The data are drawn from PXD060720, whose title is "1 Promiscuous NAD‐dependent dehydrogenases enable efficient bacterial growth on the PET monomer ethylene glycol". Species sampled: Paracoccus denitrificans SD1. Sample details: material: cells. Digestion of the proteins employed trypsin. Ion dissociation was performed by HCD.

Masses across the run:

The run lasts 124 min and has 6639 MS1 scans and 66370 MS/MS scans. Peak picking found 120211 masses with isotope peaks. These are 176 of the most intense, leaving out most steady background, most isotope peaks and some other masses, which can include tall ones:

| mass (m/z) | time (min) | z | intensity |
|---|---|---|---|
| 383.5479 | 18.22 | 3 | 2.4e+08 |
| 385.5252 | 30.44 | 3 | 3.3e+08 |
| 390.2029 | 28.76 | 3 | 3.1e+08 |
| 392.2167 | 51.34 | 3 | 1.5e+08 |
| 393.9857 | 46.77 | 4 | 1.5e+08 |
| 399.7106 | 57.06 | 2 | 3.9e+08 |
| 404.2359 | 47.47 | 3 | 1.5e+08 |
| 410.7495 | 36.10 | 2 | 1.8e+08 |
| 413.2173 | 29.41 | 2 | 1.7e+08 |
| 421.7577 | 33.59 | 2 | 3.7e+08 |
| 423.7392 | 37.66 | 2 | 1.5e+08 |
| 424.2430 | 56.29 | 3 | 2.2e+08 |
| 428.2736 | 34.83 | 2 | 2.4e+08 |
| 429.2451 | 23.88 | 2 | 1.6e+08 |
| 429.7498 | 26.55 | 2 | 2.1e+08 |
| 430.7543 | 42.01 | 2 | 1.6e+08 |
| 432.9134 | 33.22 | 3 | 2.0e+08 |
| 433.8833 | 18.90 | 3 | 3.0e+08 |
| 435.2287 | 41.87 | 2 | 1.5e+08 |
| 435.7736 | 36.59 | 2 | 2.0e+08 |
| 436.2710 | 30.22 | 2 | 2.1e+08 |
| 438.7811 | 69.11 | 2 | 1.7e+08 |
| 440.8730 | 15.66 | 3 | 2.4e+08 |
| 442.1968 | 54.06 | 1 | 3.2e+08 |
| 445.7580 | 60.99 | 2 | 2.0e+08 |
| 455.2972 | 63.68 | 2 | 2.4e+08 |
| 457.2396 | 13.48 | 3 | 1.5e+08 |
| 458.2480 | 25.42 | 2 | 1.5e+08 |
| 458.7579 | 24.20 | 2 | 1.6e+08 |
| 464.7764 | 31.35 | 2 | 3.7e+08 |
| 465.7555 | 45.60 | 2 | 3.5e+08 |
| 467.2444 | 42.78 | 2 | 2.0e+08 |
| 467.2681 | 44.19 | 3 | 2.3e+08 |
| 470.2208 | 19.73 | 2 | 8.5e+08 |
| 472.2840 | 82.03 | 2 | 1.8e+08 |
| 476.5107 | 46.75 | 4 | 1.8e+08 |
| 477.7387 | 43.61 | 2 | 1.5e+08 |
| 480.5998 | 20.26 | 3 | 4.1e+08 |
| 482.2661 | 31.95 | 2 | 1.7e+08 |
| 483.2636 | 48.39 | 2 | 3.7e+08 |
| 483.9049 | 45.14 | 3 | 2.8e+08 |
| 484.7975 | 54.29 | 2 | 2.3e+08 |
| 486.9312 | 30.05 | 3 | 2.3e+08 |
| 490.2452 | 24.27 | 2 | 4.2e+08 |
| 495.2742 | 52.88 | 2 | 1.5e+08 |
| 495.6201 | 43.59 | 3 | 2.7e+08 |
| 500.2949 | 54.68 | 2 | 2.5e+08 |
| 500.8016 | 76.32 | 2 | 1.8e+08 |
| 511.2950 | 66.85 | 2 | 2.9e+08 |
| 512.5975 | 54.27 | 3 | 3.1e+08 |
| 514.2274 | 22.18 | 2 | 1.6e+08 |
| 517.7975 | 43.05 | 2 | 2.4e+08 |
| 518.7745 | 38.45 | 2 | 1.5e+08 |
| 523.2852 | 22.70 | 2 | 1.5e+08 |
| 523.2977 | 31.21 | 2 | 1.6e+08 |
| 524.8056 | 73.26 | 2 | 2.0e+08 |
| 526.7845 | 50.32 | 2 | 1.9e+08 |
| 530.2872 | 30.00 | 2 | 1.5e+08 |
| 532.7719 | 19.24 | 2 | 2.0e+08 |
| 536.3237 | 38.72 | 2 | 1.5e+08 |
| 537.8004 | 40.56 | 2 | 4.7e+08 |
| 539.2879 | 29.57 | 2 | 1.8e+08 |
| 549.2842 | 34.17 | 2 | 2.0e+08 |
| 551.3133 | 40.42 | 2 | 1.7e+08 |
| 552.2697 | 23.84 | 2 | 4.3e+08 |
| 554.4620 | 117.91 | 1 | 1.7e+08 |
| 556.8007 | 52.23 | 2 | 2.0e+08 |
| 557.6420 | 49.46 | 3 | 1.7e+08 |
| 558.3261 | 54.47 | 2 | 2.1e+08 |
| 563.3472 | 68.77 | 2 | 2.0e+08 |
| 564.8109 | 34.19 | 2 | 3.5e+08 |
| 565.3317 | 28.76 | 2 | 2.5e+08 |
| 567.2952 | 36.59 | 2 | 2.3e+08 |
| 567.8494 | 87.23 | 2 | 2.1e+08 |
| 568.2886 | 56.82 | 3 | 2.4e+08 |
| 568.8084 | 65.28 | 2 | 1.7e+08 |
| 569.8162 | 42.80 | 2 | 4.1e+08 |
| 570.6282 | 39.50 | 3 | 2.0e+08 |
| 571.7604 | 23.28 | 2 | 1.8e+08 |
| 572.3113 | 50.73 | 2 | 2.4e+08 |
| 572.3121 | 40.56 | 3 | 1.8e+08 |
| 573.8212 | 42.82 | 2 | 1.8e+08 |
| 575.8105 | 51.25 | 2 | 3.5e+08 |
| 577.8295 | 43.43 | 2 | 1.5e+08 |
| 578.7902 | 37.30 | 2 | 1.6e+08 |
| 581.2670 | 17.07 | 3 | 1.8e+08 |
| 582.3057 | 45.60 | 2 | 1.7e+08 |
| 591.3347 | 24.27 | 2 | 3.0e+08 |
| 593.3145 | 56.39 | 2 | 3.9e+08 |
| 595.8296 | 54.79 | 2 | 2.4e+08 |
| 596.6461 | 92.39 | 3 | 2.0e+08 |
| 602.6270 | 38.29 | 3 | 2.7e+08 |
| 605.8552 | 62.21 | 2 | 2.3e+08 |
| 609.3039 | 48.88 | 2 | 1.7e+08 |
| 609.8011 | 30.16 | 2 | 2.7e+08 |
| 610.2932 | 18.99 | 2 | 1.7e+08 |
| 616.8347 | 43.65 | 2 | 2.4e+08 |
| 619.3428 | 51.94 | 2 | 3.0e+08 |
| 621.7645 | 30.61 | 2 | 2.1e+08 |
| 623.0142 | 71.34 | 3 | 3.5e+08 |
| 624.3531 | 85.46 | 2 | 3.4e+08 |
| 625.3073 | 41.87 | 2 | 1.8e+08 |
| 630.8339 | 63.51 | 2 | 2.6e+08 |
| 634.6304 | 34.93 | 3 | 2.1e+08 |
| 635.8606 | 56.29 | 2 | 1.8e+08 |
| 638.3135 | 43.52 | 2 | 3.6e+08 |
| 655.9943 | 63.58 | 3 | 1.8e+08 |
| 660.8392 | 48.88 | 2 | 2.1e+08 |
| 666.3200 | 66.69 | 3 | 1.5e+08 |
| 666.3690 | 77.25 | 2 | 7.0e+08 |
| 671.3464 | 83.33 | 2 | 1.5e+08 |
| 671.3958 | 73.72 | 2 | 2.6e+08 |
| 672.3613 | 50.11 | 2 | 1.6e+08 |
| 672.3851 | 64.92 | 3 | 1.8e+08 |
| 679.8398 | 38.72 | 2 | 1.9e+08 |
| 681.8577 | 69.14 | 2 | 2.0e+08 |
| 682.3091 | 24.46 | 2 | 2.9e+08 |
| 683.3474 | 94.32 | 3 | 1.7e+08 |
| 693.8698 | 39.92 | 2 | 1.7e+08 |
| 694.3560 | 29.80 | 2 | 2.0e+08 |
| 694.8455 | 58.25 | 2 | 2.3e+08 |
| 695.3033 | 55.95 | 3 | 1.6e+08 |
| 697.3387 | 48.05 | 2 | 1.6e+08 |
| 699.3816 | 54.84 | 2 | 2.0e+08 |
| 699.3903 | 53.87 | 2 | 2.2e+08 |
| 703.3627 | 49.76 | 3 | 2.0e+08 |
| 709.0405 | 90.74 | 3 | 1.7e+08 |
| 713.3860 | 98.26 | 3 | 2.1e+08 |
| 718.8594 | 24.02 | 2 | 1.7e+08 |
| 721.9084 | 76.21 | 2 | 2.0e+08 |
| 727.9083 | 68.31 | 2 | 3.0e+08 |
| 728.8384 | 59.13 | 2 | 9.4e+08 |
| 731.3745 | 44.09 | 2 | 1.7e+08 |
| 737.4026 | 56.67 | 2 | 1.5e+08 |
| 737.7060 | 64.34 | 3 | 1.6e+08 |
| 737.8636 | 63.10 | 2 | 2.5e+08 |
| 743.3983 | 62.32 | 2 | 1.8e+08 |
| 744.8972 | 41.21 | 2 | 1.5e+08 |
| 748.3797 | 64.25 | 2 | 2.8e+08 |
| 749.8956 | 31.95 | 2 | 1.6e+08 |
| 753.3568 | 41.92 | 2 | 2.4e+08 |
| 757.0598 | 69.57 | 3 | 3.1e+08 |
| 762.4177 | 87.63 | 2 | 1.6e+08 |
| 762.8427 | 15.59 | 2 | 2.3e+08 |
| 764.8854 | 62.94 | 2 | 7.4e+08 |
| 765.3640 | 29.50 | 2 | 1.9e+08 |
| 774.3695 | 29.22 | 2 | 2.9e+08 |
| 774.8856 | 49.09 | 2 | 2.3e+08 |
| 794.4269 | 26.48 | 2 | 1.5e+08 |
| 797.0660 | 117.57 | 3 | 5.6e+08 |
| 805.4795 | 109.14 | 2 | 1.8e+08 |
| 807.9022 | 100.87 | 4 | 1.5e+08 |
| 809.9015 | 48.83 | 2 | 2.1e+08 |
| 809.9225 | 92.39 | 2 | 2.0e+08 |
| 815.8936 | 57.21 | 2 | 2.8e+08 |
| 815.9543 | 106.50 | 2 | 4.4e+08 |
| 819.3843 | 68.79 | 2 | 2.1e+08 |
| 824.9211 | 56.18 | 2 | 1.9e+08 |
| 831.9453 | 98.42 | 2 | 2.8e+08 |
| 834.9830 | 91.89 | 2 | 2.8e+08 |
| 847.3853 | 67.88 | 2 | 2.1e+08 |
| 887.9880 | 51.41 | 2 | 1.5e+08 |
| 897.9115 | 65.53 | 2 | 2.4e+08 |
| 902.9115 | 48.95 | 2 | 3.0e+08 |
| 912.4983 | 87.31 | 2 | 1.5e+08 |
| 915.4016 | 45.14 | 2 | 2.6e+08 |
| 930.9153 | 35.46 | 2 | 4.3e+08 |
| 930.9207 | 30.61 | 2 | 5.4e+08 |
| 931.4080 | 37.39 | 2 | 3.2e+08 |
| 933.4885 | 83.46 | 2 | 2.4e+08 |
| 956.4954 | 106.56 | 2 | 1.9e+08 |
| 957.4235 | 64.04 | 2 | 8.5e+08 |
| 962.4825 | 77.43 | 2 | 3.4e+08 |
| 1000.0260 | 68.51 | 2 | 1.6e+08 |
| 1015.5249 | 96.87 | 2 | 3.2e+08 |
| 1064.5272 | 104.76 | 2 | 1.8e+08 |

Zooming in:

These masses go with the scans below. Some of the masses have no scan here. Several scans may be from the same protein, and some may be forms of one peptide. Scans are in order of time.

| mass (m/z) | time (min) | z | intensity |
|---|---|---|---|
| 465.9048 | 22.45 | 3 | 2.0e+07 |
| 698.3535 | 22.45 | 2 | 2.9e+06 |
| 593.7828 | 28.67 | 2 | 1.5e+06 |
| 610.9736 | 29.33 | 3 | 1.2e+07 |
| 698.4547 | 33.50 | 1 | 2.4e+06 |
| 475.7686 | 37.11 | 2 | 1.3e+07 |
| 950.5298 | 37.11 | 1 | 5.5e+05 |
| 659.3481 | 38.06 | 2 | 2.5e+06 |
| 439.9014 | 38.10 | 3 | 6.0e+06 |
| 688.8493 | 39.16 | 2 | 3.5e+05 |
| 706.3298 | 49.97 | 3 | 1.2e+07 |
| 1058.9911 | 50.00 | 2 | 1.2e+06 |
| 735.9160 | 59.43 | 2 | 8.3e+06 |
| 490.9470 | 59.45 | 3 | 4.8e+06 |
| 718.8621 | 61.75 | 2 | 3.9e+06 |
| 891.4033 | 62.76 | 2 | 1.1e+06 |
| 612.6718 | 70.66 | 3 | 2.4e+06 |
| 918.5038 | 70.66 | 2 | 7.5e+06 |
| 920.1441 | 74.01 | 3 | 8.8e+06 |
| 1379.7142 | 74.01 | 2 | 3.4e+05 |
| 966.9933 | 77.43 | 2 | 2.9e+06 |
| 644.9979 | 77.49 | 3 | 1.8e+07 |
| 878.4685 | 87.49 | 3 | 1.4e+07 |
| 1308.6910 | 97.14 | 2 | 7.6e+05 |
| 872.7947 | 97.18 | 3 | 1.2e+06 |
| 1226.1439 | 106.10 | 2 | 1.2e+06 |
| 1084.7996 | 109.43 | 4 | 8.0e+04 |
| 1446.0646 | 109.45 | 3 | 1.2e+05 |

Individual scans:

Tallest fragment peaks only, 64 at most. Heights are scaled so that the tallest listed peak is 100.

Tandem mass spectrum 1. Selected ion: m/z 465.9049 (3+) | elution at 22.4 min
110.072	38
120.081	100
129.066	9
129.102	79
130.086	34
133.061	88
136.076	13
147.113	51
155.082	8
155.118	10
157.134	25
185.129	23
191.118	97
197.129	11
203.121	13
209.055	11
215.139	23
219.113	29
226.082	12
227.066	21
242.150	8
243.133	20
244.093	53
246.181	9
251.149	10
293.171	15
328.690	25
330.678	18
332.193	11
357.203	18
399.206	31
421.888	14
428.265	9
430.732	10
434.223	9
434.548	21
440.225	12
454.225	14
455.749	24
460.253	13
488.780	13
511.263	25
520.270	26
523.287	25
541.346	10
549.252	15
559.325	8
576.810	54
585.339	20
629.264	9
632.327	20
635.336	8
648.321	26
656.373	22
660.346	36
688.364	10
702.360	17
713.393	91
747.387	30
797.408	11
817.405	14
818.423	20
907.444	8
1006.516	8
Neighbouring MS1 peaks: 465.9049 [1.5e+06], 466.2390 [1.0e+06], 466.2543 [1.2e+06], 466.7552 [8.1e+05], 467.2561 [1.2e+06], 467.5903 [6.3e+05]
Assignment: DQLELHHGGYVK
Certainty: 0.99
From: Thioredoxin reductase (Pden_2208, A1B456)
Identified fragments:
129.10	y(1)-H2O
576.81	y(10) 2+
244.09	b(2)
147.11	y(1)
110.07	H immonium
660.35	y(6)
130.09	y(1)-NH3
399.21	y(7) 2+
520.27	y(9) 2+
511.26	y(9)-H2O 2+
523.29	y(5)
455.75	y(8) 2+
227.07	b(2)-NH3
632.33	y(11)-NH3 2+
330.68	y(6) 2+
136.08	Y immonium
226.08	b(2)-H2O
797.41	y(7)
246.18	y(2)

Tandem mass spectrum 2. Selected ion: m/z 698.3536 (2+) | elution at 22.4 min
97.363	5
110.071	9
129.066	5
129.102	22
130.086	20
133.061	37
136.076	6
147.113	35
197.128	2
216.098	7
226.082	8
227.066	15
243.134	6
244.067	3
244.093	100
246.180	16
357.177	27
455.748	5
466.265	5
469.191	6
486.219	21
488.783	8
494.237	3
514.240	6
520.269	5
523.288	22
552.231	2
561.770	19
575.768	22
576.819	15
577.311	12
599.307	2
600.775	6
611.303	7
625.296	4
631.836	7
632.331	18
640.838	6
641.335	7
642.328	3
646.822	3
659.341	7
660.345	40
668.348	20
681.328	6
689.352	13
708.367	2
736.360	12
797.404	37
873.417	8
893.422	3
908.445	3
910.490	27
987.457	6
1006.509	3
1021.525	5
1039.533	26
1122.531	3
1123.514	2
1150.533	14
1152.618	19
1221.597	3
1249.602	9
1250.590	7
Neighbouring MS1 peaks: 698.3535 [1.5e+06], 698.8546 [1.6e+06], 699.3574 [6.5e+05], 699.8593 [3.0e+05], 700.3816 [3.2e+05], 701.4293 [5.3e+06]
The same neutral mass as scan 1, at another charge and at about the same time. Shared peaks include that scan's y(1), y(2), y(5), y(6), y(7), y(8) 2+, y(9) 2+ and y(10) 2+.
Assignment: DQLELHHGGYVK
Certainty: 0.99
From: Thioredoxin reductase (Pden_2208, A1B456)
Identified fragments:
244.09	b(2)
660.35	y(6)
797.40	y(7)
147.11	y(1)
357.18	b(3)
910.49	y(8)
1039.53	y(9)
575.77	b(10) 2+
523.29	y(5)
129.10	y(1)-H2O
486.22	b(4)
130.09	y(1)-NH3
1152.62	y(10)
632.33	y(11)-NH3 2+
246.18	y(2)
227.07	b(2)-NH3
576.82	y(10) 2+
1150.53	b(10)
689.35	parent-H2O 2+
736.36	b(6)
110.07	H immonium
1249.60	b(11)
226.08	b(2)-H2O
873.42	b(7)
641.34	y(11) 2+ iso1
216.10	a(2)
631.84	y(11)-H2O 2+
469.19	b(4)-NH3
136.08	Y immonium
243.13	int LE
987.46	b(9)
640.84	y(11) 2+
466.27	y(4)
1021.53	y(9)-H2O
520.27	y(9) 2+
455.75	y(8) 2+
625.30	b(11) 2+
1221.60	a(11)
494.24	b(9) 2+
1122.53	a(10)
708.37	a(6)
599.31	b(5)

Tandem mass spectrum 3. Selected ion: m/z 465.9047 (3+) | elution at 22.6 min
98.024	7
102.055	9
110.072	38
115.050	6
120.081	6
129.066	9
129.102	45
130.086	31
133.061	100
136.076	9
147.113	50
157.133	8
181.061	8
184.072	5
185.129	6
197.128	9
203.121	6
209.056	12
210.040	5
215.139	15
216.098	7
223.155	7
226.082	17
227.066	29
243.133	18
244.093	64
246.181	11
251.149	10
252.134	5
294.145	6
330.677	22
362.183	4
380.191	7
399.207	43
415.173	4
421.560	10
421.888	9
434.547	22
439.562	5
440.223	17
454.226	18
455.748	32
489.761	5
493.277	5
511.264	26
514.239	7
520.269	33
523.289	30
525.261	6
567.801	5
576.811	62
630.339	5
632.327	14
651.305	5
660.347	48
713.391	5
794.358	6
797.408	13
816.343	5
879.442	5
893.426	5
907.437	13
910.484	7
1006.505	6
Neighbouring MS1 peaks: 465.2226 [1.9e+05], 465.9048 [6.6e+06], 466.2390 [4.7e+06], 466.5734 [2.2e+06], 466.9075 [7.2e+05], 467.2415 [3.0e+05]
The same neutral mass as scan 2, in a different charge state and at about the same time. The peaks in common include scan 2's y(2), y(5), y(6), y(7), y(8), y(8) 2+, y(9) 2+ and y(10) 2+.
Assignment: DQLELHHGGYVK
Certainty: 0.99
From: Thioredoxin reductase (Pden_2208, A1B456)
Identified fragments:
244.09	b(2)
576.81	y(10) 2+
147.11	y(1)
660.35	y(6)
129.10	y(1)-H2O
399.21	y(7) 2+
110.07	H immonium
520.27	y(9) 2+
455.75	y(8) 2+
130.09	y(1)-NH3
523.29	y(5)
227.07	b(2)-NH3
511.26	y(9)-H2O 2+
330.68	y(6) 2+
243.13	int LE
226.08	b(2)-H2O
215.14	int LE-CO
632.33	y(11)-NH3 2+
797.41	y(7)
246.18	y(2)
251.15	int LH
102.06	E immonium
136.08	Y immonium
910.48	y(8)
380.19	int ELH
223.16	int LH-CO
216.10	a(2)
115.05	int GG
493.28	int LELH
567.80	y(10)-H2O 2+
362.18	int ELH-H2O
415.17	int HGGY

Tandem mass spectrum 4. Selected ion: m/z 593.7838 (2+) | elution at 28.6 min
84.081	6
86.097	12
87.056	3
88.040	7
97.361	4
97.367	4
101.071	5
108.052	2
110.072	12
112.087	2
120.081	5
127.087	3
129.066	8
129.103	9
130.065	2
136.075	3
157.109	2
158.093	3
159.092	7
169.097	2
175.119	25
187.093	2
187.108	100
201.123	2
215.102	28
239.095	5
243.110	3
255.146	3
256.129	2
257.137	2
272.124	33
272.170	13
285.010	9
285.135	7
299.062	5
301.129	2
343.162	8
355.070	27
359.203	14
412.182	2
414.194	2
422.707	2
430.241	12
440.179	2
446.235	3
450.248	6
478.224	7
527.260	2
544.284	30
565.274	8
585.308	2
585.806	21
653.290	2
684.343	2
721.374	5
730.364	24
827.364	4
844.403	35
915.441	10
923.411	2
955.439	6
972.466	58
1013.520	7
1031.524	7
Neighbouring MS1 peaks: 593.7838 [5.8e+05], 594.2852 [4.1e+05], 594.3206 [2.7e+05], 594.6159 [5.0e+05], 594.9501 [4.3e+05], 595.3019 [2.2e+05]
Assignment: DVGANWNASPR
Certainty: 0.99
From: Inner membrane protein (Pden_0552, A1AZH0)
Identified fragments:
187.11	a(2)
972.47	y(9)
844.40	y(7)
272.12	b(3)
544.28	y(5)
215.10	b(2)
175.12	y(1)
730.36	y(6)
359.20	y(3)
272.17	y(2)
430.24	y(4)
915.44	y(8)
129.07	int GA
343.16	b(4)
478.22	y(9)-NH3 2+
159.09	W immonium
88.04	a(1)
955.44	y(9)-NH3
101.07	int GA-CO
158.09	y(1)-NH3
87.06	N immonium
255.15	y(2)-NH3
243.11	int GAN
422.71	y(7) 2+
112.09	R-NH3 immonium
157.11	y(1)-H2O
527.26	y(5)-NH3
301.13	int NW
414.19	y(7)-NH3 2+
440.18	b(5)-NH3
256.13	int ASP

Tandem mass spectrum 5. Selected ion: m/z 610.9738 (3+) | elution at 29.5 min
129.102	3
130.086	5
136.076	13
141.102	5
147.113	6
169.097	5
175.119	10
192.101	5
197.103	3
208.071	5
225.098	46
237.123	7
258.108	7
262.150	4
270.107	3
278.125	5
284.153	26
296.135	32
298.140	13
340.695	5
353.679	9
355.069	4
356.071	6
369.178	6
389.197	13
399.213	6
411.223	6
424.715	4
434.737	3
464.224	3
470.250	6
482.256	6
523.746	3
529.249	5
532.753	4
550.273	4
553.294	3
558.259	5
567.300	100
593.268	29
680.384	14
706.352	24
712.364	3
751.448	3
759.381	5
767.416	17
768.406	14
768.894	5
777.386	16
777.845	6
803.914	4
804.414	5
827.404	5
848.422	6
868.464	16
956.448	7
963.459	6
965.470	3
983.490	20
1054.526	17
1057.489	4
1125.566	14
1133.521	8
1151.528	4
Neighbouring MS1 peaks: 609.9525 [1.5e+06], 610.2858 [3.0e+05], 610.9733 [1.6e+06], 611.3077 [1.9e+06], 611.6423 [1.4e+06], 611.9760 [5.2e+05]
Assignment: SHAPAEIAADTSLPAHSR
Certainty: 0.99
From: Thioredoxin reductase (Pden_2208, A1B456)
Identified fragments:
567.30	y(5)
225.10	b(2)
296.14	b(3)
593.27	b(6)
284.15	y(5) 2+
706.35	b(7)
983.49	y(9)
767.42	y(7)
1054.53	y(10)
868.46	y(8)
777.39	b(8)
680.38	y(6)
1125.57	y(11)
298.14	int PAE
389.20	b(8) 2+
175.12	y(1)
353.68	b(7) 2+
1133.52	b(12)-H2O
258.11	int AAD
848.42	b(9)
963.46	b(10)
399.21	y(3)
470.25	y(4)
411.22	int PAEI
369.18	int APAE
169.10	int AP
278.13	b(3)-H2O
759.38	b(8)-H2O
141.10	int AP-CO
340.70	y(6) 2+
804.41	y(16) 2+ iso1
424.72	b(9) 2+
262.15	y(2)
803.91	y(16) 2+
1151.53	b(12)
532.75	b(11) 2+
550.27	y(5)-NH3
434.74	y(8) 2+
523.75	b(11)-H2O 2+
197.10	a(2)
553.29	int PAEIAA
965.47	y(9)-H2O
464.22	b(5)

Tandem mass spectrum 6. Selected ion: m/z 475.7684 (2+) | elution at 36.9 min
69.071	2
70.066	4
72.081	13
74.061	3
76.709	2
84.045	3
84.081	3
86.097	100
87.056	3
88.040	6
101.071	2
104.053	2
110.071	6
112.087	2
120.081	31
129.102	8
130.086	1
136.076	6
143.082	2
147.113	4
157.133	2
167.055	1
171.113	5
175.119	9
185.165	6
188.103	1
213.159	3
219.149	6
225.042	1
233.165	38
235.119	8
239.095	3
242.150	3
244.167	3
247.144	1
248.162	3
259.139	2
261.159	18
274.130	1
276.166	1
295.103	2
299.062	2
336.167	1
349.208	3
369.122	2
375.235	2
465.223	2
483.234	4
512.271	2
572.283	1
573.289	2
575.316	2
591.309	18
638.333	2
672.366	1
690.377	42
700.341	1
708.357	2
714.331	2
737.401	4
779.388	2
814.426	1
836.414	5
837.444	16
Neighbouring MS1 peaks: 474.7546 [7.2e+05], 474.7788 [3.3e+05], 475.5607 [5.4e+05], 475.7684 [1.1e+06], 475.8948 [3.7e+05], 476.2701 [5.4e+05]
Assignment: IFVDTVTR
Certainty: 0.99
From: Thioredoxin reductase (Pden_2208, A1B456)
Identified fragments:
86.10	L/I immonium
690.38	y(6)
233.17	a(2)
120.08	F immonium
261.16	b(2)
591.31	y(5)
837.44	y(7)
72.08	V immonium
175.12	y(1)
88.04	D immonium
219.15	int FV-CO
74.06	T immonium
259.14	y(2)-NH3
112.09	R-NH3 immonium
375.24	y(3)
247.14	int FV
672.37	y(6)-H2O
276.17	y(2)
Likely co-fragmented peptide: HPTFLDDSYTTK/3 at m/z 475.56, with y(1) 147.11, b(2) 235.12, y(2) 248.16, b(3) 336.17, y(3) 349.21, b(4) 483.23, y(4) 512.27, y(6) 714.33

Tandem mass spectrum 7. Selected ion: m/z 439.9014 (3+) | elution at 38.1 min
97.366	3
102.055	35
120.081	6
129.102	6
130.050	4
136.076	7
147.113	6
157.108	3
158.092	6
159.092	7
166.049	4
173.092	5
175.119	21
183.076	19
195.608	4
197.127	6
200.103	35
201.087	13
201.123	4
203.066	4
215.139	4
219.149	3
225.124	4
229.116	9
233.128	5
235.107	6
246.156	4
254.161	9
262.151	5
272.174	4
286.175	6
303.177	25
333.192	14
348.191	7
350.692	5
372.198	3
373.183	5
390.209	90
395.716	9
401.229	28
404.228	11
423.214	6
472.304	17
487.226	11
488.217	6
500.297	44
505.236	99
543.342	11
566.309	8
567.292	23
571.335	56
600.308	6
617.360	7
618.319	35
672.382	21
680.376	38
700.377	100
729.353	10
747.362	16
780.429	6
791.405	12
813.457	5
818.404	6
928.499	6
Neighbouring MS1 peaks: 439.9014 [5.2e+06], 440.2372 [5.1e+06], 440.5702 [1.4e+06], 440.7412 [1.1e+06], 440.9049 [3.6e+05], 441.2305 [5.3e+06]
Assignment: RPFVAELDSGAR
Certainty: 0.99
From: Thioredoxin reductase (Pden_2208, A1B456)
Identified fragments:
700.38	b(6)
505.24	y(5)
390.21	y(4)
571.34	b(5)
500.30	b(4)
102.06	E immonium
618.32	y(6)
401.23	b(3)
303.18	y(3)
672.38	a(6)
175.12	y(1)
183.08	int AE-H2O
472.30	a(4)
747.36	y(7)
201.09	int AE
487.23	y(5)-H2O
543.34	a(5)
729.35	y(7)-H2O
254.16	b(2)
229.12	int LD
818.40	y(8)
600.31	y(6)-H2O
120.08	F immonium
158.09	y(1)-NH3
373.18	y(4)-NH3
173.09	int AE-CO
350.69	b(6) 2+
813.46	b(7)
246.16	y(2)
195.61	y(4) 2+
201.12	int LD-CO
203.07	int DS
372.20	y(4)-H2O
157.11	y(1)-H2O

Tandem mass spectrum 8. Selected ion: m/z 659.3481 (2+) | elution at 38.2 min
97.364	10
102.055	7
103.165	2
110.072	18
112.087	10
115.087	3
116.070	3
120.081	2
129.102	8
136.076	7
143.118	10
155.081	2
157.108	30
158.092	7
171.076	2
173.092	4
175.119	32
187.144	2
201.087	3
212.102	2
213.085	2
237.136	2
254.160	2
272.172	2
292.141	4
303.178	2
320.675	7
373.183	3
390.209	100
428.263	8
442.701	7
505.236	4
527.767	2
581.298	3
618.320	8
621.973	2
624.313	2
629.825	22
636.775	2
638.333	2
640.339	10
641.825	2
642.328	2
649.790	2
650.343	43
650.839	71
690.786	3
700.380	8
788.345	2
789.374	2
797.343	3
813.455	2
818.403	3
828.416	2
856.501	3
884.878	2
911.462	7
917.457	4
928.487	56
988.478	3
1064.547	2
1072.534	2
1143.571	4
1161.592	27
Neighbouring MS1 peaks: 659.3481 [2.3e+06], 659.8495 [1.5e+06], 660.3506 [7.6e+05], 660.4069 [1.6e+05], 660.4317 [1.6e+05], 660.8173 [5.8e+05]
Same neutral mass as scan 7, in a different charge state and at about the same time. The peaks in common include that scan's b(6), b(7), y(1), y(3), y(4), y(5), y(6) and y(8).
Assignment: RPFVAELDSGAR
Certainty: 0.99
From: Thioredoxin reductase (Pden_2208, A1B456)
Identified fragments:
390.21	y(4)
650.84	parent-NH3 2+
928.49	b(8)
650.34	parent-H2O 2+
175.12	y(1)
157.11	y(1)-H2O
1161.59	y(11)
112.09	R-NH3 immonium
700.38	b(6)
618.32	y(6)
102.06	E immonium
158.09	y(1)-NH3
911.46	b(8)-NH3
1143.57	b(11)
917.46	y(9)
505.24	y(5)
173.09	int AE-CO
818.40	y(8)
581.30	y(11) 2+
373.18	y(4)-NH3
201.09	int AE
237.14	b(2)-NH3
1072.53	b(10)
254.16	b(2)
813.46	b(7)
1064.55	y(10)
527.77	b(10)-H2O 2+
303.18	y(3)
120.08	F immonium

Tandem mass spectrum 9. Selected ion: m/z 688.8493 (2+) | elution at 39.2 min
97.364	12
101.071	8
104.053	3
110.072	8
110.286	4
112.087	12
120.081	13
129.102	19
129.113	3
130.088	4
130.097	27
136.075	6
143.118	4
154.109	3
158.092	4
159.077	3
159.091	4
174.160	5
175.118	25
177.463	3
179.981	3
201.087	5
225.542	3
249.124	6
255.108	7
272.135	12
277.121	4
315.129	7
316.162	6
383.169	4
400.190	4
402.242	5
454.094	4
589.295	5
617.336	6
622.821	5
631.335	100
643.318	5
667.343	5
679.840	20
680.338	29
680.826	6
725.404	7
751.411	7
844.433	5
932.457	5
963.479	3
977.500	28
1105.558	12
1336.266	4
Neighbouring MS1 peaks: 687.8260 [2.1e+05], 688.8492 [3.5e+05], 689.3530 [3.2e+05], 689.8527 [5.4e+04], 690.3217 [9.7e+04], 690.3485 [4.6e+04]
Assignment: DRQPEFSALTGR
Certainty: 0.90
From: Inner membrane protein (Pden_0552, A1AZH0)
Identified fragments:
631.34	y(11) 2+
680.34	parent-NH3 2+
977.50	y(9)
175.12	y(1)
679.84	parent-H2O 2+
120.08	F immonium
272.14	b(2)
112.09	R-NH3 immonium
1105.56	y(10)
101.07	Q immonium
255.11	b(2)-NH3
751.41	y(7)
316.16	y(3)-NH3
622.82	y(11)-NH3 2+
400.19	b(3)
158.09	y(1)-NH3
383.17	b(3)-NH3
159.08	int SA
129.11	R immonium

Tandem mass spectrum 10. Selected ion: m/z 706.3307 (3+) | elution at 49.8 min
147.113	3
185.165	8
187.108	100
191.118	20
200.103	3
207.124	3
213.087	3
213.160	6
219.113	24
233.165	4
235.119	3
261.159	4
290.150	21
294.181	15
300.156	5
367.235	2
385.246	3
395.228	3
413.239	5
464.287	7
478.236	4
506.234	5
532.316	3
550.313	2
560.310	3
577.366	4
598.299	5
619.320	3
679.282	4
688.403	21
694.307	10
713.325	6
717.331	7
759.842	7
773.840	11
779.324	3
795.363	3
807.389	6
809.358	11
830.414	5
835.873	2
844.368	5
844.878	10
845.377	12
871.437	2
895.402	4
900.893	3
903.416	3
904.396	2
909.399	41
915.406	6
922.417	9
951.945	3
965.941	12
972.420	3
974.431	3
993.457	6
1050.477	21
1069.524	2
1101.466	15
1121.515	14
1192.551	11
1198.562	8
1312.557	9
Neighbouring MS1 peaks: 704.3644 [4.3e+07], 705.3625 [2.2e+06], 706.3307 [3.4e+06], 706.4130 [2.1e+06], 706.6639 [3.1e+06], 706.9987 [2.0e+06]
Assignment: FLAEHDMAGEPNPHAAEIPA
Certainty: 0.99
From: Thioredoxin reductase (Pden_2208, A1B456)
Identified fragments:
187.11	y(2)
909.40	b(17) 2+
1101.47	b(10)
845.38	b(16) 2+ iso1
965.94	b(18) 2+
773.84	b(14) 2+
809.36	b(15) 2+
844.88	b(16) 2+
1312.56	b(12)
915.41	b(8)
713.33	b(6)
844.37	b(7)
506.23	int PHAAE
598.30	b(5)
233.17	a(2)
261.16	b(2)
972.42	b(9)
235.12	int PH
207.12	int PH-CO
619.32	int PHAAEI
900.89	b(17)-NH3 2+
835.87	b(16)-H2O 2+

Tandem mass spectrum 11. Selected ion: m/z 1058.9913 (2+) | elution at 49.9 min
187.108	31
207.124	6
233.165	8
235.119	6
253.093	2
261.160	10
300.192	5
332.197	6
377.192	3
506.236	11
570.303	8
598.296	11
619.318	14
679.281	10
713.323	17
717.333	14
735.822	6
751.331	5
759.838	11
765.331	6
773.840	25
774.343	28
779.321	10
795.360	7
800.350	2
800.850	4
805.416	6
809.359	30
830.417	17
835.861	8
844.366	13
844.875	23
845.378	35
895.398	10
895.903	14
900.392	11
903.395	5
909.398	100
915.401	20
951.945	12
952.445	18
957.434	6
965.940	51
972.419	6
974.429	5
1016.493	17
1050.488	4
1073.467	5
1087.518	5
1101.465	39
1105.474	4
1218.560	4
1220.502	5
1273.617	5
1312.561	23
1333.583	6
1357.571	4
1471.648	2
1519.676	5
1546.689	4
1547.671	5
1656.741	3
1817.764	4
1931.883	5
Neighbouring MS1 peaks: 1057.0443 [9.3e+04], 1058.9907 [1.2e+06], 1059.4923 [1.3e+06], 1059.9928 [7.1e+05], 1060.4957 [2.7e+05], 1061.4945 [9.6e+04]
The same neutral mass as scan 10, in a different charge state and at about the same time. Shared peaks include scan 10's b(10), b(12), b(14) 2+, b(15) 2+, b(16) 2+, b(17) 2+, b(18) 2+ and y(2).
Assignment: FLAEHDMAGEPNPHAAEIPA
Certainty: 0.99
From: Thioredoxin reductase (Pden_2208, A1B456)
Identified fragments:
909.40	b(17) 2+
965.94	b(18) 2+
1101.47	b(10)
845.38	b(16) 2+ iso1
187.11	y(2)
809.36	b(15) 2+
774.34	b(14) 2+ iso1
773.84	b(14) 2+
844.88	b(16) 2+
1312.56	b(12)
915.40	b(8)
713.32	b(6)
619.32	int PHAAEI
844.37	b(7)
598.30	b(5)
506.24	int PHAAE
900.39	b(17)-H2O 2+
261.16	b(2)
233.17	a(2)
570.30	a(5)
332.20	b(3)
957.43	b(18)-NH3 2+
972.42	b(9)
805.42	y(8)
207.12	int PH-CO
235.12	int PH
765.33	b(14)-NH3 2+
1519.68	y(15)
1273.62	y(13)
1073.47	a(10)
300.19	y(3)
800.85	b(15)-NH3 2+
377.19	int PHAA
1656.74	y(16)
253.09	int HD
800.35	b(15)-H2O 2+

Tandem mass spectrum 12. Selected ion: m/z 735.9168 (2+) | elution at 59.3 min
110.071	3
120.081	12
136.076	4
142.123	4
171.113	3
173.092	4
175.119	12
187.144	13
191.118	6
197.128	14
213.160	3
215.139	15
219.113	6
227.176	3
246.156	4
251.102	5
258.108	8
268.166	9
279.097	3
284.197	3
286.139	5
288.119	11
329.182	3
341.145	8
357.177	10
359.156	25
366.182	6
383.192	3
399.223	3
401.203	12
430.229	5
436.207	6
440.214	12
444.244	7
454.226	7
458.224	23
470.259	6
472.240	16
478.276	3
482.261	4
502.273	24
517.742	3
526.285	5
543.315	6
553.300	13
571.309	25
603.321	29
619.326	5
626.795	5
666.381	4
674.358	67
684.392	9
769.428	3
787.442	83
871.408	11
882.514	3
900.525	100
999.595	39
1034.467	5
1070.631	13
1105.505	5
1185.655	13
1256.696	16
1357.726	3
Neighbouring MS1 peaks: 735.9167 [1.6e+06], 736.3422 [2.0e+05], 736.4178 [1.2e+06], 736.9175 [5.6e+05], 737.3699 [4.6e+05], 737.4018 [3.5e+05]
Assignment: ITADAVILATGAQAR
Certainty: 0.99
From: Thioredoxin reductase (Pden_2208, A1B456)
Identified fragments:
900.53	y(9)
787.44	y(8)
674.36	y(7)
999.60	y(10)
603.32	y(6)
571.31	b(6)
359.16	int TADA
502.27	y(5)
472.24	b(5)
1256.70	y(13)
215.14	b(2)
197.13	b(2)-H2O
1185.66	y(12)
553.30	b(6)-H2O
187.14	a(2)
1070.63	y(11)
175.12	y(1)
401.20	b(4)
288.12	int TAD
357.18	int ADAV
684.39	b(7)
268.17	b(3)-H2O
258.11	int ADA
454.23	b(5)-H2O
444.24	a(5)
543.32	a(6)
286.14	int DAV
173.09	int TA
666.38	b(7)-H2O
246.16	y(2)
171.11	int AV
284.20	int AVI
399.22	int DAVI
383.19	b(4)-H2O
213.16	int VI
882.51	y(9)-H2O
227.18	int IL
769.43	y(8)-H2O

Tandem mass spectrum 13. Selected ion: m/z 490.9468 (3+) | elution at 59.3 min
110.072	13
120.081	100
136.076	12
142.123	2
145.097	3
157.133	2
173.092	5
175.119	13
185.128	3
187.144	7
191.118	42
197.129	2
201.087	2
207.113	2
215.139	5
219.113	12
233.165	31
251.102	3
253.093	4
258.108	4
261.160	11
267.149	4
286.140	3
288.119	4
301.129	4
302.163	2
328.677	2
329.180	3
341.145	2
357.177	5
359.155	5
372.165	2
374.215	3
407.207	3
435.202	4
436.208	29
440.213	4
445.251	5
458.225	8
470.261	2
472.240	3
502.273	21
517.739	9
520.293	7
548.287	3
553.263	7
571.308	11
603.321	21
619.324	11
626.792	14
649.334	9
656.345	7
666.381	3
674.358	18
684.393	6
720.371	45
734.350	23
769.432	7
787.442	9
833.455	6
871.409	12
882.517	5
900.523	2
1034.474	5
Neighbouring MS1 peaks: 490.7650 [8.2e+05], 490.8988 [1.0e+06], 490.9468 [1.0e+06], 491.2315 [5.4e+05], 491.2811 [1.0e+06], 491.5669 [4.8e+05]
The same neutral mass as scan 12, in a different charge state and at about the same time. Shared peaks include scan 12's b(6), b(7), y(1), y(5), y(6), y(7), y(8) and y(9).
Assignment: ITADAVILATGAQAR
Certainty: 0.99
From: Thioredoxin reductase (Pden_2208, A1B456)
Identified fragments:
603.32	y(6)
502.27	y(5)
674.36	y(7)
175.12	y(1)
571.31	b(6)
787.44	y(8)
769.43	y(8)-H2O
187.14	a(2)
656.35	y(7)-H2O
684.39	b(7)
215.14	b(2)
359.16	int TADA
357.18	int ADAV
445.25	y(4)
882.52	y(9)-H2O
258.11	int ADA
288.12	int TAD
374.22	y(3)
472.24	b(5)
666.38	b(7)-H2O
286.14	int DAV
302.16	y(6) 2+
328.68	y(7)-H2O 2+
197.13	b(2)-H2O
900.52	y(9)
Likely co-fragmented peptide: AFFAYHDALMER/3 at m/z 490.90, with b(2) 219.11, y(3) 435.20, y(4) 548.29, y(5) 619.32, y(6) 734.35, y(7) 871.41, y(8) 1034.47

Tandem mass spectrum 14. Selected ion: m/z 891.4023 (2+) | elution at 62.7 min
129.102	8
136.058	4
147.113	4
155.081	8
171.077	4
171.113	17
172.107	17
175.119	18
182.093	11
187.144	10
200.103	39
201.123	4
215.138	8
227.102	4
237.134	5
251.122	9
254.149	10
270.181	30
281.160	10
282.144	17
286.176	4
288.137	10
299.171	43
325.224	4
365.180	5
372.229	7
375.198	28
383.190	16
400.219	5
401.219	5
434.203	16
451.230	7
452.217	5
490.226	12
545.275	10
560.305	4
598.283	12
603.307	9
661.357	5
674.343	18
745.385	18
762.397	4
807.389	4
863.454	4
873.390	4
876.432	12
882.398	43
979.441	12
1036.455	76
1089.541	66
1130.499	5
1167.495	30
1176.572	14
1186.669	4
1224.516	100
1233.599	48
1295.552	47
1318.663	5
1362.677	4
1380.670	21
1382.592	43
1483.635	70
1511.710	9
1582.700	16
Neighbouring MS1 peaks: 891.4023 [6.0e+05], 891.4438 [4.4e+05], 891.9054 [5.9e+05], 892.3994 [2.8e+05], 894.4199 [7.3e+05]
Assignment: QAVTSAGMGCMAALDAER
Certainty: 0.90
From: Thioredoxin reductase (Pden_2208, A1B456)
Identified fragments:
1224.52	y(12)
1036.46	y(10)
1483.64	y(15)
1295.55	y(13)
1382.59	y(14)
882.40	parent-H2O 2+
299.17	b(3)
200.10	b(2)
1167.50	y(11)
375.20	y(3)
674.34	y(6)
745.39	y(7)
175.12	y(1)
282.14	b(3)-NH3
171.11	int AV
172.11	a(2)
383.19	b(4)-NH3
1582.70	y(16)
979.44	y(9)
876.43	y(8)
490.23	y(4)
598.28	b(7)-NH3
182.09	b(2)-H2O
281.16	b(3)-H2O
603.31	y(5)
400.22	b(4)
201.12	int VT

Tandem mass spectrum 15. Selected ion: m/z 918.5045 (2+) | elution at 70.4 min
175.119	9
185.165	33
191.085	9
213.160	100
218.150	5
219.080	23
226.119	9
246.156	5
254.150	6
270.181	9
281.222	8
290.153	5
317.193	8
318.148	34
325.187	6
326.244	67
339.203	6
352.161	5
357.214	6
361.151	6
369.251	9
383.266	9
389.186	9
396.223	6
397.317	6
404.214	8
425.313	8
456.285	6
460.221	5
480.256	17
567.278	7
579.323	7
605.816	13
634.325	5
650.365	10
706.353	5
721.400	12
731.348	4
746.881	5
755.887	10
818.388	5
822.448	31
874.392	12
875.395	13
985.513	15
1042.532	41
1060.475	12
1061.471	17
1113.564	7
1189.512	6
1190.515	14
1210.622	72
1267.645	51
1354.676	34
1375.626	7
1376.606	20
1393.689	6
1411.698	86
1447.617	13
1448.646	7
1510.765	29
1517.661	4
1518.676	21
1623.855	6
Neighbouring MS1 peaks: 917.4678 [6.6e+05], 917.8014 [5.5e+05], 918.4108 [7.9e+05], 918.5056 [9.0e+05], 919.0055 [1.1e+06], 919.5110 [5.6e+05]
Assignment: VLIVGSGPAGYTAAVYAAR
Certainty: 0.99
From: Thioredoxin reductase (Pden_2208, A1B456)
Identified fragments:
213.16	b(2)
1411.70	y(15)
1210.62	y(12)
326.24	b(3)
1267.65	y(13)
1042.53	y(10)
1354.68	y(14)
185.17	a(2)
822.45	y(8)
1510.77	y(16)
480.26	y(4)
985.51	y(9)
605.82	y(12) 2+
721.40	y(7)
755.89	y(16) 2+
650.37	y(6)
175.12	y(1)
226.12	int GPA
383.27	int LIVG
270.18	int IVG
317.19	y(3)
425.31	b(4)
1113.56	y(11)
579.32	y(5)
1623.86	y(17)
1393.69	y(15)-H2O
357.21	int IVGS
397.32	a(4)
746.88	y(16)-H2O 2+
634.33	y(13) 2+
706.35	y(15) 2+
246.16	y(2)

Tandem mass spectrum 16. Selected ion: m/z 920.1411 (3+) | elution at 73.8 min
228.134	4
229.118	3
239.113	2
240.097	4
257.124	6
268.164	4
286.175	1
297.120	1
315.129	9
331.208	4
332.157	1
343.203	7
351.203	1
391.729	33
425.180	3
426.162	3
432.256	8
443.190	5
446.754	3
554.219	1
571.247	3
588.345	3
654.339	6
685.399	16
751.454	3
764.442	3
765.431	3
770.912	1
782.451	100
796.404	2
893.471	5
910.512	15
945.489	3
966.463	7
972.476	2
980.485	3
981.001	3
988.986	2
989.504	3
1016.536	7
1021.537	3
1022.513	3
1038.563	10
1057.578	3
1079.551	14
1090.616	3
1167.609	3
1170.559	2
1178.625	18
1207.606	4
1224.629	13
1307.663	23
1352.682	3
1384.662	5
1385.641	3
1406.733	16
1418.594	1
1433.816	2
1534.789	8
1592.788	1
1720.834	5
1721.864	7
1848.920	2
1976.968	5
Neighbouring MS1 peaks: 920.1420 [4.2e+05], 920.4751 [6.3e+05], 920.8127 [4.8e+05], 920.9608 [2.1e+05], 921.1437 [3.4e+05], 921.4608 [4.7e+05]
Assignment: VSVLWDHELVEVQGEQQPPGVTGVR
Certainty: 0.99
From: Thioredoxin reductase (Pden_2208, A1B456)
Identified fragments:
782.45	y(8)
391.73	y(8) 2+
1307.66	b(11)
1178.63	b(10)
685.40	y(7)
1406.73	b(12)
910.51	y(9)
1079.55	b(9)
1224.63	y(12)
1038.56	y(10)
315.13	int QGE
1534.79	b(13)
432.26	y(4)
966.46	b(8)
343.20	y(7) 2+
257.12	int QQ
654.34	b(11) 2+
443.19	int QGEQ
1976.97	b(17)
1720.83	b(15)
268.16	b(3)-H2O
331.21	y(3)
1207.61	y(12)-NH3
228.13	int VQ
588.35	y(6)
229.12	int VE
1021.54	y(10)-NH3
1167.61	y(11)
446.75	y(9)-H2O 2+
1352.68	y(13)
980.49	b(17)-NH3 2+
764.44	y(8)-H2O
765.43	y(8)-NH3
988.99	b(17) 2+
1848.92	b(16)
796.40	b(14) 2+
286.18	b(3)
351.20	int PPGV
297.12	int QGE-H2O

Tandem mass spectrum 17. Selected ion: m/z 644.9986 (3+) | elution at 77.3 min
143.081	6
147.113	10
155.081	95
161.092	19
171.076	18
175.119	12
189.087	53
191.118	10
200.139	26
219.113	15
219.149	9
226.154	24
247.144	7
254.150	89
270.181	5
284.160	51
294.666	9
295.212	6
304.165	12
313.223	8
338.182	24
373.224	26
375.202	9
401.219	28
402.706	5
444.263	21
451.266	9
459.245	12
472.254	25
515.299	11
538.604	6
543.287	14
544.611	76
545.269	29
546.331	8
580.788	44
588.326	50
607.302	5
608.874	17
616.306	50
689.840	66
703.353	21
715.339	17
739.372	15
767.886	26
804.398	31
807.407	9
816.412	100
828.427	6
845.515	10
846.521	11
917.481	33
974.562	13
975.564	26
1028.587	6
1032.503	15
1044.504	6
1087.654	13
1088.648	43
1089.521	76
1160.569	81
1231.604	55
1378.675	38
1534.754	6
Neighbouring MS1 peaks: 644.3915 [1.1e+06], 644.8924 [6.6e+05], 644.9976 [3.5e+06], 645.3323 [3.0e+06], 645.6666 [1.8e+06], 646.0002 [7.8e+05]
Assignment: TSIPGVFAAGDLTDHIYR
Certainty: 0.99
From: Thioredoxin reductase (Pden_2208, A1B456)
Identified fragments:
816.41	y(15) 2+
155.08	int PG
254.15	int PGV
1160.57	y(10)
544.61	y(15) 3+
689.84	y(12) 2+
1231.60	y(11)
189.09	b(2)
284.16	b(3)-H2O
588.33	y(4)
616.31	y(11) 2+
580.79	y(10) 2+
1378.68	y(12)
917.48	y(7)
804.40	y(6)
545.27	y(9) 2+
401.22	int PGVF
767.89	y(14) 2+
472.25	int PGVFA
338.18	y(2)
703.35	y(5)
161.09	a(2)
171.08	b(2)-H2O
219.11	int FA
1032.50	y(8)
739.37	y(13) 2+
175.12	y(1)
304.17	int GVF
459.25	y(7) 2+
191.12	int FA-CO
375.20	int GVFA
451.27	y(3)
219.15	int VF-CO
807.41	y(15)-H2O 2+
294.67	y(4) 2+
247.14	int VF
1534.75	y(14)
143.08	int AA
607.30	y(11)-H2O 2+
402.71	y(6) 2+

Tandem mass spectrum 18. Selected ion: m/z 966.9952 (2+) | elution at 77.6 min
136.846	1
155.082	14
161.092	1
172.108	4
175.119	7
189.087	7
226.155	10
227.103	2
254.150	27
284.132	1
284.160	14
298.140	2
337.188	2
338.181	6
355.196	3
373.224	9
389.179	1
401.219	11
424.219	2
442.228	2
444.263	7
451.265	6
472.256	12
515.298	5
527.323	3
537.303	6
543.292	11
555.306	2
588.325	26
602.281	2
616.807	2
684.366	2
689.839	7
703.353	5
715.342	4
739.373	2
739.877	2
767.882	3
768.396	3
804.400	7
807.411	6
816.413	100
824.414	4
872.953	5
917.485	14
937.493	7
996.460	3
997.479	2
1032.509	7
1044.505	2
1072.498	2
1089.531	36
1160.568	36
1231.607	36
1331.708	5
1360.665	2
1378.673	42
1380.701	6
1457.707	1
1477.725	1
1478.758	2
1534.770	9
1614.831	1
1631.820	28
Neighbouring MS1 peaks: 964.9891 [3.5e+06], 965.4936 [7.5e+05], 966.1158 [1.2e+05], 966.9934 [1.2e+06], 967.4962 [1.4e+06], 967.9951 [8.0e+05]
The same neutral mass as scan 17, in a different charge state and at about the same time. The peaks in common include scan 17's y(10), y(11), y(12), y(12) 2+, y(13) 2+, y(14), y(14) 2+ and y(15) 2+.
Assignment: TSIPGVFAAGDLTDHIYR
Certainty: 0.99
From: Thioredoxin reductase (Pden_2208, A1B456)
Identified fragments:
816.41	y(15) 2+
1378.67	y(12)
1089.53	y(9)
1231.61	y(11)
1160.57	y(10)
1631.82	y(15)
254.15	int PGV
588.33	y(4)
917.49	y(7)
155.08	int PG
284.16	b(3)-H2O
472.26	int PGVFA
401.22	int PGVF
543.29	int PGVFAA
1534.77	y(14)
804.40	y(6)
689.84	y(12) 2+
1032.51	y(8)
175.12	y(1)
189.09	b(2)
807.41	y(15)-H2O 2+
338.18	y(2)
537.30	b(6)-H2O
451.27	y(3)
872.95	y(16) 2+
703.35	y(5)
355.20	int SIPG
767.88	y(14) 2+
739.88	y(13) 2+ iso1
739.37	y(13) 2+
1072.50	y(9)-NH3
684.37	b(7)-H2O
555.31	b(6)
1360.67	y(12)-H2O
161.09	a(2)

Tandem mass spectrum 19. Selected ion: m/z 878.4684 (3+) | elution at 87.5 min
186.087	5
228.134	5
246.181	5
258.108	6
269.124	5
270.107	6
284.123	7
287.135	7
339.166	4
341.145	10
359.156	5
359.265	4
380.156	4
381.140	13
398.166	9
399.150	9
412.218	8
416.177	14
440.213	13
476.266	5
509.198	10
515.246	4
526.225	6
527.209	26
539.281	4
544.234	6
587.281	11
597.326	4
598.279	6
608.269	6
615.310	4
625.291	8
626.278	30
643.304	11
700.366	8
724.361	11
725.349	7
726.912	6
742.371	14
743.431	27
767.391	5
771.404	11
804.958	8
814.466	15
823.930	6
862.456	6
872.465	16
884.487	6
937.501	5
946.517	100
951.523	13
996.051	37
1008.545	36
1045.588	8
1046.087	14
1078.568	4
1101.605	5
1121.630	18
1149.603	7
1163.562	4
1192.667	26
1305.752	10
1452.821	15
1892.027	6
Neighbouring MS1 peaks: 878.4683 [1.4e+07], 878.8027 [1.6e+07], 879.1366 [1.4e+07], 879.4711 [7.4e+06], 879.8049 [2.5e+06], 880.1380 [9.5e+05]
Assignment: QGTEQVVPADGVFIAIGHAPASELVK
Certainty: 0.99
From: Thioredoxin reductase (Pden_2208, A1B456)
Identified fragments:
946.52	y(19) 2+
996.05	y(20) 2+
1008.55	y(10)
626.28	b(6)-NH3
743.43	y(7)
527.21	b(5)-NH3
1192.67	y(12)
1121.63	y(11)
872.47	parent-H2O 3+
1452.82	y(14)
814.47	y(8)
1046.09	y(21) 2+ iso1
416.18	b(4)
742.37	b(7)
951.52	y(9)
440.21	int PADGV
587.28	int PADGVF
643.30	b(6)
724.36	b(7)-H2O
1305.75	y(13)
341.15	int PADG
398.17	b(4)-H2O
399.15	b(4)-NH3
1045.59	y(21) 2+
625.29	b(6)-H2O
804.96	y(16) 2+
725.35	b(7)-NH3
287.14	b(3)
284.12	int PAD
544.23	b(5)
270.11	b(3)-NH3
1892.03	y(19)
526.23	b(5)-H2O
258.11	int EQ
726.91	y(14) 2+
246.18	y(2)
186.09	b(2)
359.16	int TEQ
228.13	int QV
269.12	b(3)-H2O
476.27	y(9) 2+
359.27	y(3)
615.31	a(6)
597.33	int PASELV
1163.56	b(12)-H2O

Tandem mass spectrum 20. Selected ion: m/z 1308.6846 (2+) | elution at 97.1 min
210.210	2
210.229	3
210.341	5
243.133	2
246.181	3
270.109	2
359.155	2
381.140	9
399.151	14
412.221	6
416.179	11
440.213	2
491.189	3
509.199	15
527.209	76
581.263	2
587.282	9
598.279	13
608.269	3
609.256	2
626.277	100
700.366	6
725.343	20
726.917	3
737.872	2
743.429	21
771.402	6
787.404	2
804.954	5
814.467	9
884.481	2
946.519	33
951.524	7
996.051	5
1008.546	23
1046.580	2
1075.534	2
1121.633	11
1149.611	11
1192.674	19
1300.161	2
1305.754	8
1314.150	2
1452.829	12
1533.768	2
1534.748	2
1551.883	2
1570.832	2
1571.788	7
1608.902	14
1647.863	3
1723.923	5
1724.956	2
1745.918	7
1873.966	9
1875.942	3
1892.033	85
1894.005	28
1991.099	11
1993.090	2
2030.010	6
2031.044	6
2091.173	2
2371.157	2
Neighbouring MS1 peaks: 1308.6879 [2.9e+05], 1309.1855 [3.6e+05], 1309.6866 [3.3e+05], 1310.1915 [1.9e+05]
Compared with scan 19, the neutral mass is about 17.03 Da lighter. The peaks in common include scan 19's y(12), y(13), y(14), y(14) 2+, y(16) 2+, y(19), y(19) 2+ and y(20) 2+. Moved by the same mass: scan 19's b(3) to 270.11, b(4) to 399.15, b(5) to 527.21, b(6) to 626.28, b(7) to 725.34.
Assignment: (pyro)-QGTEQVVPADGVFIAIGHAPASELVK
Certainty: 0.99
From: Thioredoxin reductase (Pden_2208, A1B456)
Identified fragments:
626.28	b(6)
1892.03	y(19)
527.21	b(5)
946.52	y(19) 2+
1008.55	y(10)
743.43	y(7)
725.34	b(7)
1192.67	y(12)
509.20	b(5)-H2O
399.15	b(4)
1608.90	y(16)
598.28	a(6)
1452.83	y(14)
1991.10	y(20)
416.18	int GTEQ
1121.63	y(11)
1873.97	b(19)
814.47	y(8)
381.14	b(4)-H2O
587.28	int PADGVF
1305.75	y(13)
951.52	y(9)
1723.92	y(17)
996.05	y(20) 2+
804.95	y(16) 2+
608.27	b(6)-H2O
246.18	y(2)
726.92	y(14) 2+
440.21	int PADGV
1551.88	y(15)
609.26	b(6)-NH3
359.16	int TEQ
243.13	int EL
1300.16	parent-NH3 2+
2371.16	b(24)
270.11	b(3)

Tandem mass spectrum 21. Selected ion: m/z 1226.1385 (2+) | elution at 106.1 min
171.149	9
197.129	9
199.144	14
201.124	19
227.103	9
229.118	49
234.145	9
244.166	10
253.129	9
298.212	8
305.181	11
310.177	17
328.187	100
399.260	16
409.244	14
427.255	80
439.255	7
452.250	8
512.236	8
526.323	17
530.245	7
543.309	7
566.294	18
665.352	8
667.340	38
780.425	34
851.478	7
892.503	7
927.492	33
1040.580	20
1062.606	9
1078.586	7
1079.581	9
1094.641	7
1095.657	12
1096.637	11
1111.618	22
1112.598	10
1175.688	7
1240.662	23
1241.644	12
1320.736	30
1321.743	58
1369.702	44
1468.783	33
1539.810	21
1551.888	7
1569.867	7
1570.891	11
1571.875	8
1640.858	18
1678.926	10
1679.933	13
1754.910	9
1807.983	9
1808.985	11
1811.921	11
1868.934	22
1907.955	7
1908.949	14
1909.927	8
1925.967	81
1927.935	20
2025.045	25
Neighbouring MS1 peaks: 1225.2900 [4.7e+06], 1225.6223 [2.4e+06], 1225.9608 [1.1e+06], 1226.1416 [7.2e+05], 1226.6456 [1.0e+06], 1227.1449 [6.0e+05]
Assignment: EVVVVGGGNTAVEEALFLTNFASK
Certainty: 0.99
From: Thioredoxin reductase (Pden_2208, A1B456)
Identified fragments:
328.19	b(3)
1925.97	y(19)
427.26	b(4)
229.12	b(2)
1369.70	y(12)
667.34	y(6)
780.43	y(7)
927.49	y(8)
1468.78	y(13)
2025.05	y(20)
1240.66	y(11)
1868.93	y(18)
1111.62	y(10)
1539.81	y(14)
1040.58	y(9)
201.12	a(2)
566.29	y(5)
1640.86	y(15)
526.32	b(5)
310.18	b(3)-H2O
399.26	a(4)
199.14	int VV
1908.95	y(19)-NH3
409.24	b(4)-H2O
305.18	y(3)
1811.92	y(17)
234.15	y(2)
1754.91	y(16)
171.15	int VV-CO
452.25	y(4)
298.21	int VVV
1907.96	y(19)-H2O

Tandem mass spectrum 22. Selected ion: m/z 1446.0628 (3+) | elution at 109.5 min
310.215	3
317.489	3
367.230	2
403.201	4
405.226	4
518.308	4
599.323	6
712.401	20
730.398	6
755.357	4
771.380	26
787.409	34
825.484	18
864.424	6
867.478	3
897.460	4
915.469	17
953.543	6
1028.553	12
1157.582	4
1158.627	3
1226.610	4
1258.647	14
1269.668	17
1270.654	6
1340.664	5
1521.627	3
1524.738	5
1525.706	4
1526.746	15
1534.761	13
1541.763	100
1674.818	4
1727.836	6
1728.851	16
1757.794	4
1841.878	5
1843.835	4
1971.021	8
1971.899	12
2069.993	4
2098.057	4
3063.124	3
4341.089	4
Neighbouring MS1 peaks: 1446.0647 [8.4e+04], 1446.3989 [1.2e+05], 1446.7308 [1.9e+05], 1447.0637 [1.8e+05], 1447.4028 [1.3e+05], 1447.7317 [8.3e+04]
Assignment: AMLSPVLIQGMQPGGQLTITTEVENWPGETEIQGPDLMVR
Certainty: 0.90
From: Thioredoxin reductase (Pden_2208, A1B456)
Identified fragments:
1541.76	y(14)
787.41	y(7)
771.38	y(14) 2+
712.40	b(7)
825.48	b(8)
1269.67	b(12)
915.47	y(8)
1258.65	y(11)
1028.55	y(9)
864.42	y(15) 2+
599.32	b(6)
730.40	y(6)
953.54	b(9)
1727.84	y(15)
1841.88	y(16)
1524.74	y(14)-NH3
897.46	y(8)-H2O
2069.99	y(18)
405.23	y(3)
1157.58	y(10)
403.20	b(4)
518.31	y(4)

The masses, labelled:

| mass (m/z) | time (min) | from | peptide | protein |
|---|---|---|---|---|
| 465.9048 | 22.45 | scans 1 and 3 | DQLELHHGGYVK | Thioredoxin reductase (A1B456) |
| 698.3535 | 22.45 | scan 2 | DQLELHHGGYVK | Thioredoxin reductase (A1B456) |
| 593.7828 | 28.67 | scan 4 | DVGANWNASPR | Inner membrane protein (A1AZH0) |
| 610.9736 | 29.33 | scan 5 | SHAPAEIAADTSLPAHSR | Thioredoxin reductase (A1B456) |
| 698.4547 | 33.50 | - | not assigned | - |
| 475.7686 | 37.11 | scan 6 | IFVDTVTR | Thioredoxin reductase (A1B456) |
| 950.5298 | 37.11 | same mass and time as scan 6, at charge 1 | IFVDTVTR | Thioredoxin reductase (A1B456) |
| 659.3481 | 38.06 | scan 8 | RPFVAELDSGAR | Thioredoxin reductase (A1B456) |
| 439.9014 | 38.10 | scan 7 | RPFVAELDSGAR | Thioredoxin reductase (A1B456) |
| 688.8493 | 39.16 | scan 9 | DRQPEFSALTGR | Inner membrane protein (A1AZH0) |
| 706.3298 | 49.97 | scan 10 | FLAEHDMAGEPNPHAAEIPA | Thioredoxin reductase (A1B456) |
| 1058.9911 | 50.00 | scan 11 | FLAEHDMAGEPNPHAAEIPA | Thioredoxin reductase (A1B456) |
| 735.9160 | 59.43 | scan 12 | ITADAVILATGAQAR | Thioredoxin reductase (A1B456) |
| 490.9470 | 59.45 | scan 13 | ITADAVILATGAQAR | Thioredoxin reductase (A1B456) |
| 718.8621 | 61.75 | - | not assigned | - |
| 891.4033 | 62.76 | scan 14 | QAVTSAGMGCMAALDAER | Thioredoxin reductase (A1B456) |
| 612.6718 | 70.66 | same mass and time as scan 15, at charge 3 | VLIVGSGPAGYTAAVYAAR | Thioredoxin reductase (A1B456) |
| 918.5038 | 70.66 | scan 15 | VLIVGSGPAGYTAAVYAAR | Thioredoxin reductase (A1B456) |
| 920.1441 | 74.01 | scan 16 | VSVLWDHELVEVQGEQQPPGVTGVR | Thioredoxin reductase (A1B456) |
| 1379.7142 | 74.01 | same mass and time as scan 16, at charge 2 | VSVLWDHELVEVQGEQQPPGVTGVR | Thioredoxin reductase (A1B456) |
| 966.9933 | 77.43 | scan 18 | TSIPGVFAAGDLTDHIYR | Thioredoxin reductase (A1B456) |
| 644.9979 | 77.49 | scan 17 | TSIPGVFAAGDLTDHIYR | Thioredoxin reductase (A1B456) |
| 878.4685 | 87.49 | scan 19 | QGTEQVVPADGVFIAIGHAPASELVK | Thioredoxin reductase (A1B456) |
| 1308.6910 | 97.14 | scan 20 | (pyro)-QGTEQVVPADGVFIAIGHAPASELVK | Thioredoxin reductase (A1B456) |
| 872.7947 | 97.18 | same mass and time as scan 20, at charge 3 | (pyro)-QGTEQVVPADGVFIAIGHAPASELVK | Thioredoxin reductase (A1B456) |
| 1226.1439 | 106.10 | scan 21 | EVVVVGGGNTAVEEALFLTNFASK | Thioredoxin reductase (A1B456) |
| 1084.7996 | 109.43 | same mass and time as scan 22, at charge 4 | AMLSPVLIQGMQPGGQLTITTEVENWPGETEIQGPDLMVR | Thioredoxin reductase (A1B456) |
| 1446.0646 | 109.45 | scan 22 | AMLSPVLIQGMQPGGQLTITTEVENWPGETEIQGPDLMVR | Thioredoxin reductase (A1B456) |

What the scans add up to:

- Scans 1, 2, 3, 5, 6, 7, 8, 10, 11, 12, 13, 14, 15, 16, 17, 18, 19, 20, 21 and 22: 13 peptides of Thioredoxin reductase (Pden_2208, A1B456). These scans cover residues 2-78, 90-97, 103-129, 159-182, 208-232, 238-275 and 283-338 of its 338 residues.
- Scans 4 and 9: 2 peptides of Inner membrane protein (Pden_0552, A1AZH0). These scans cover residues 29-51 of its 130 residues.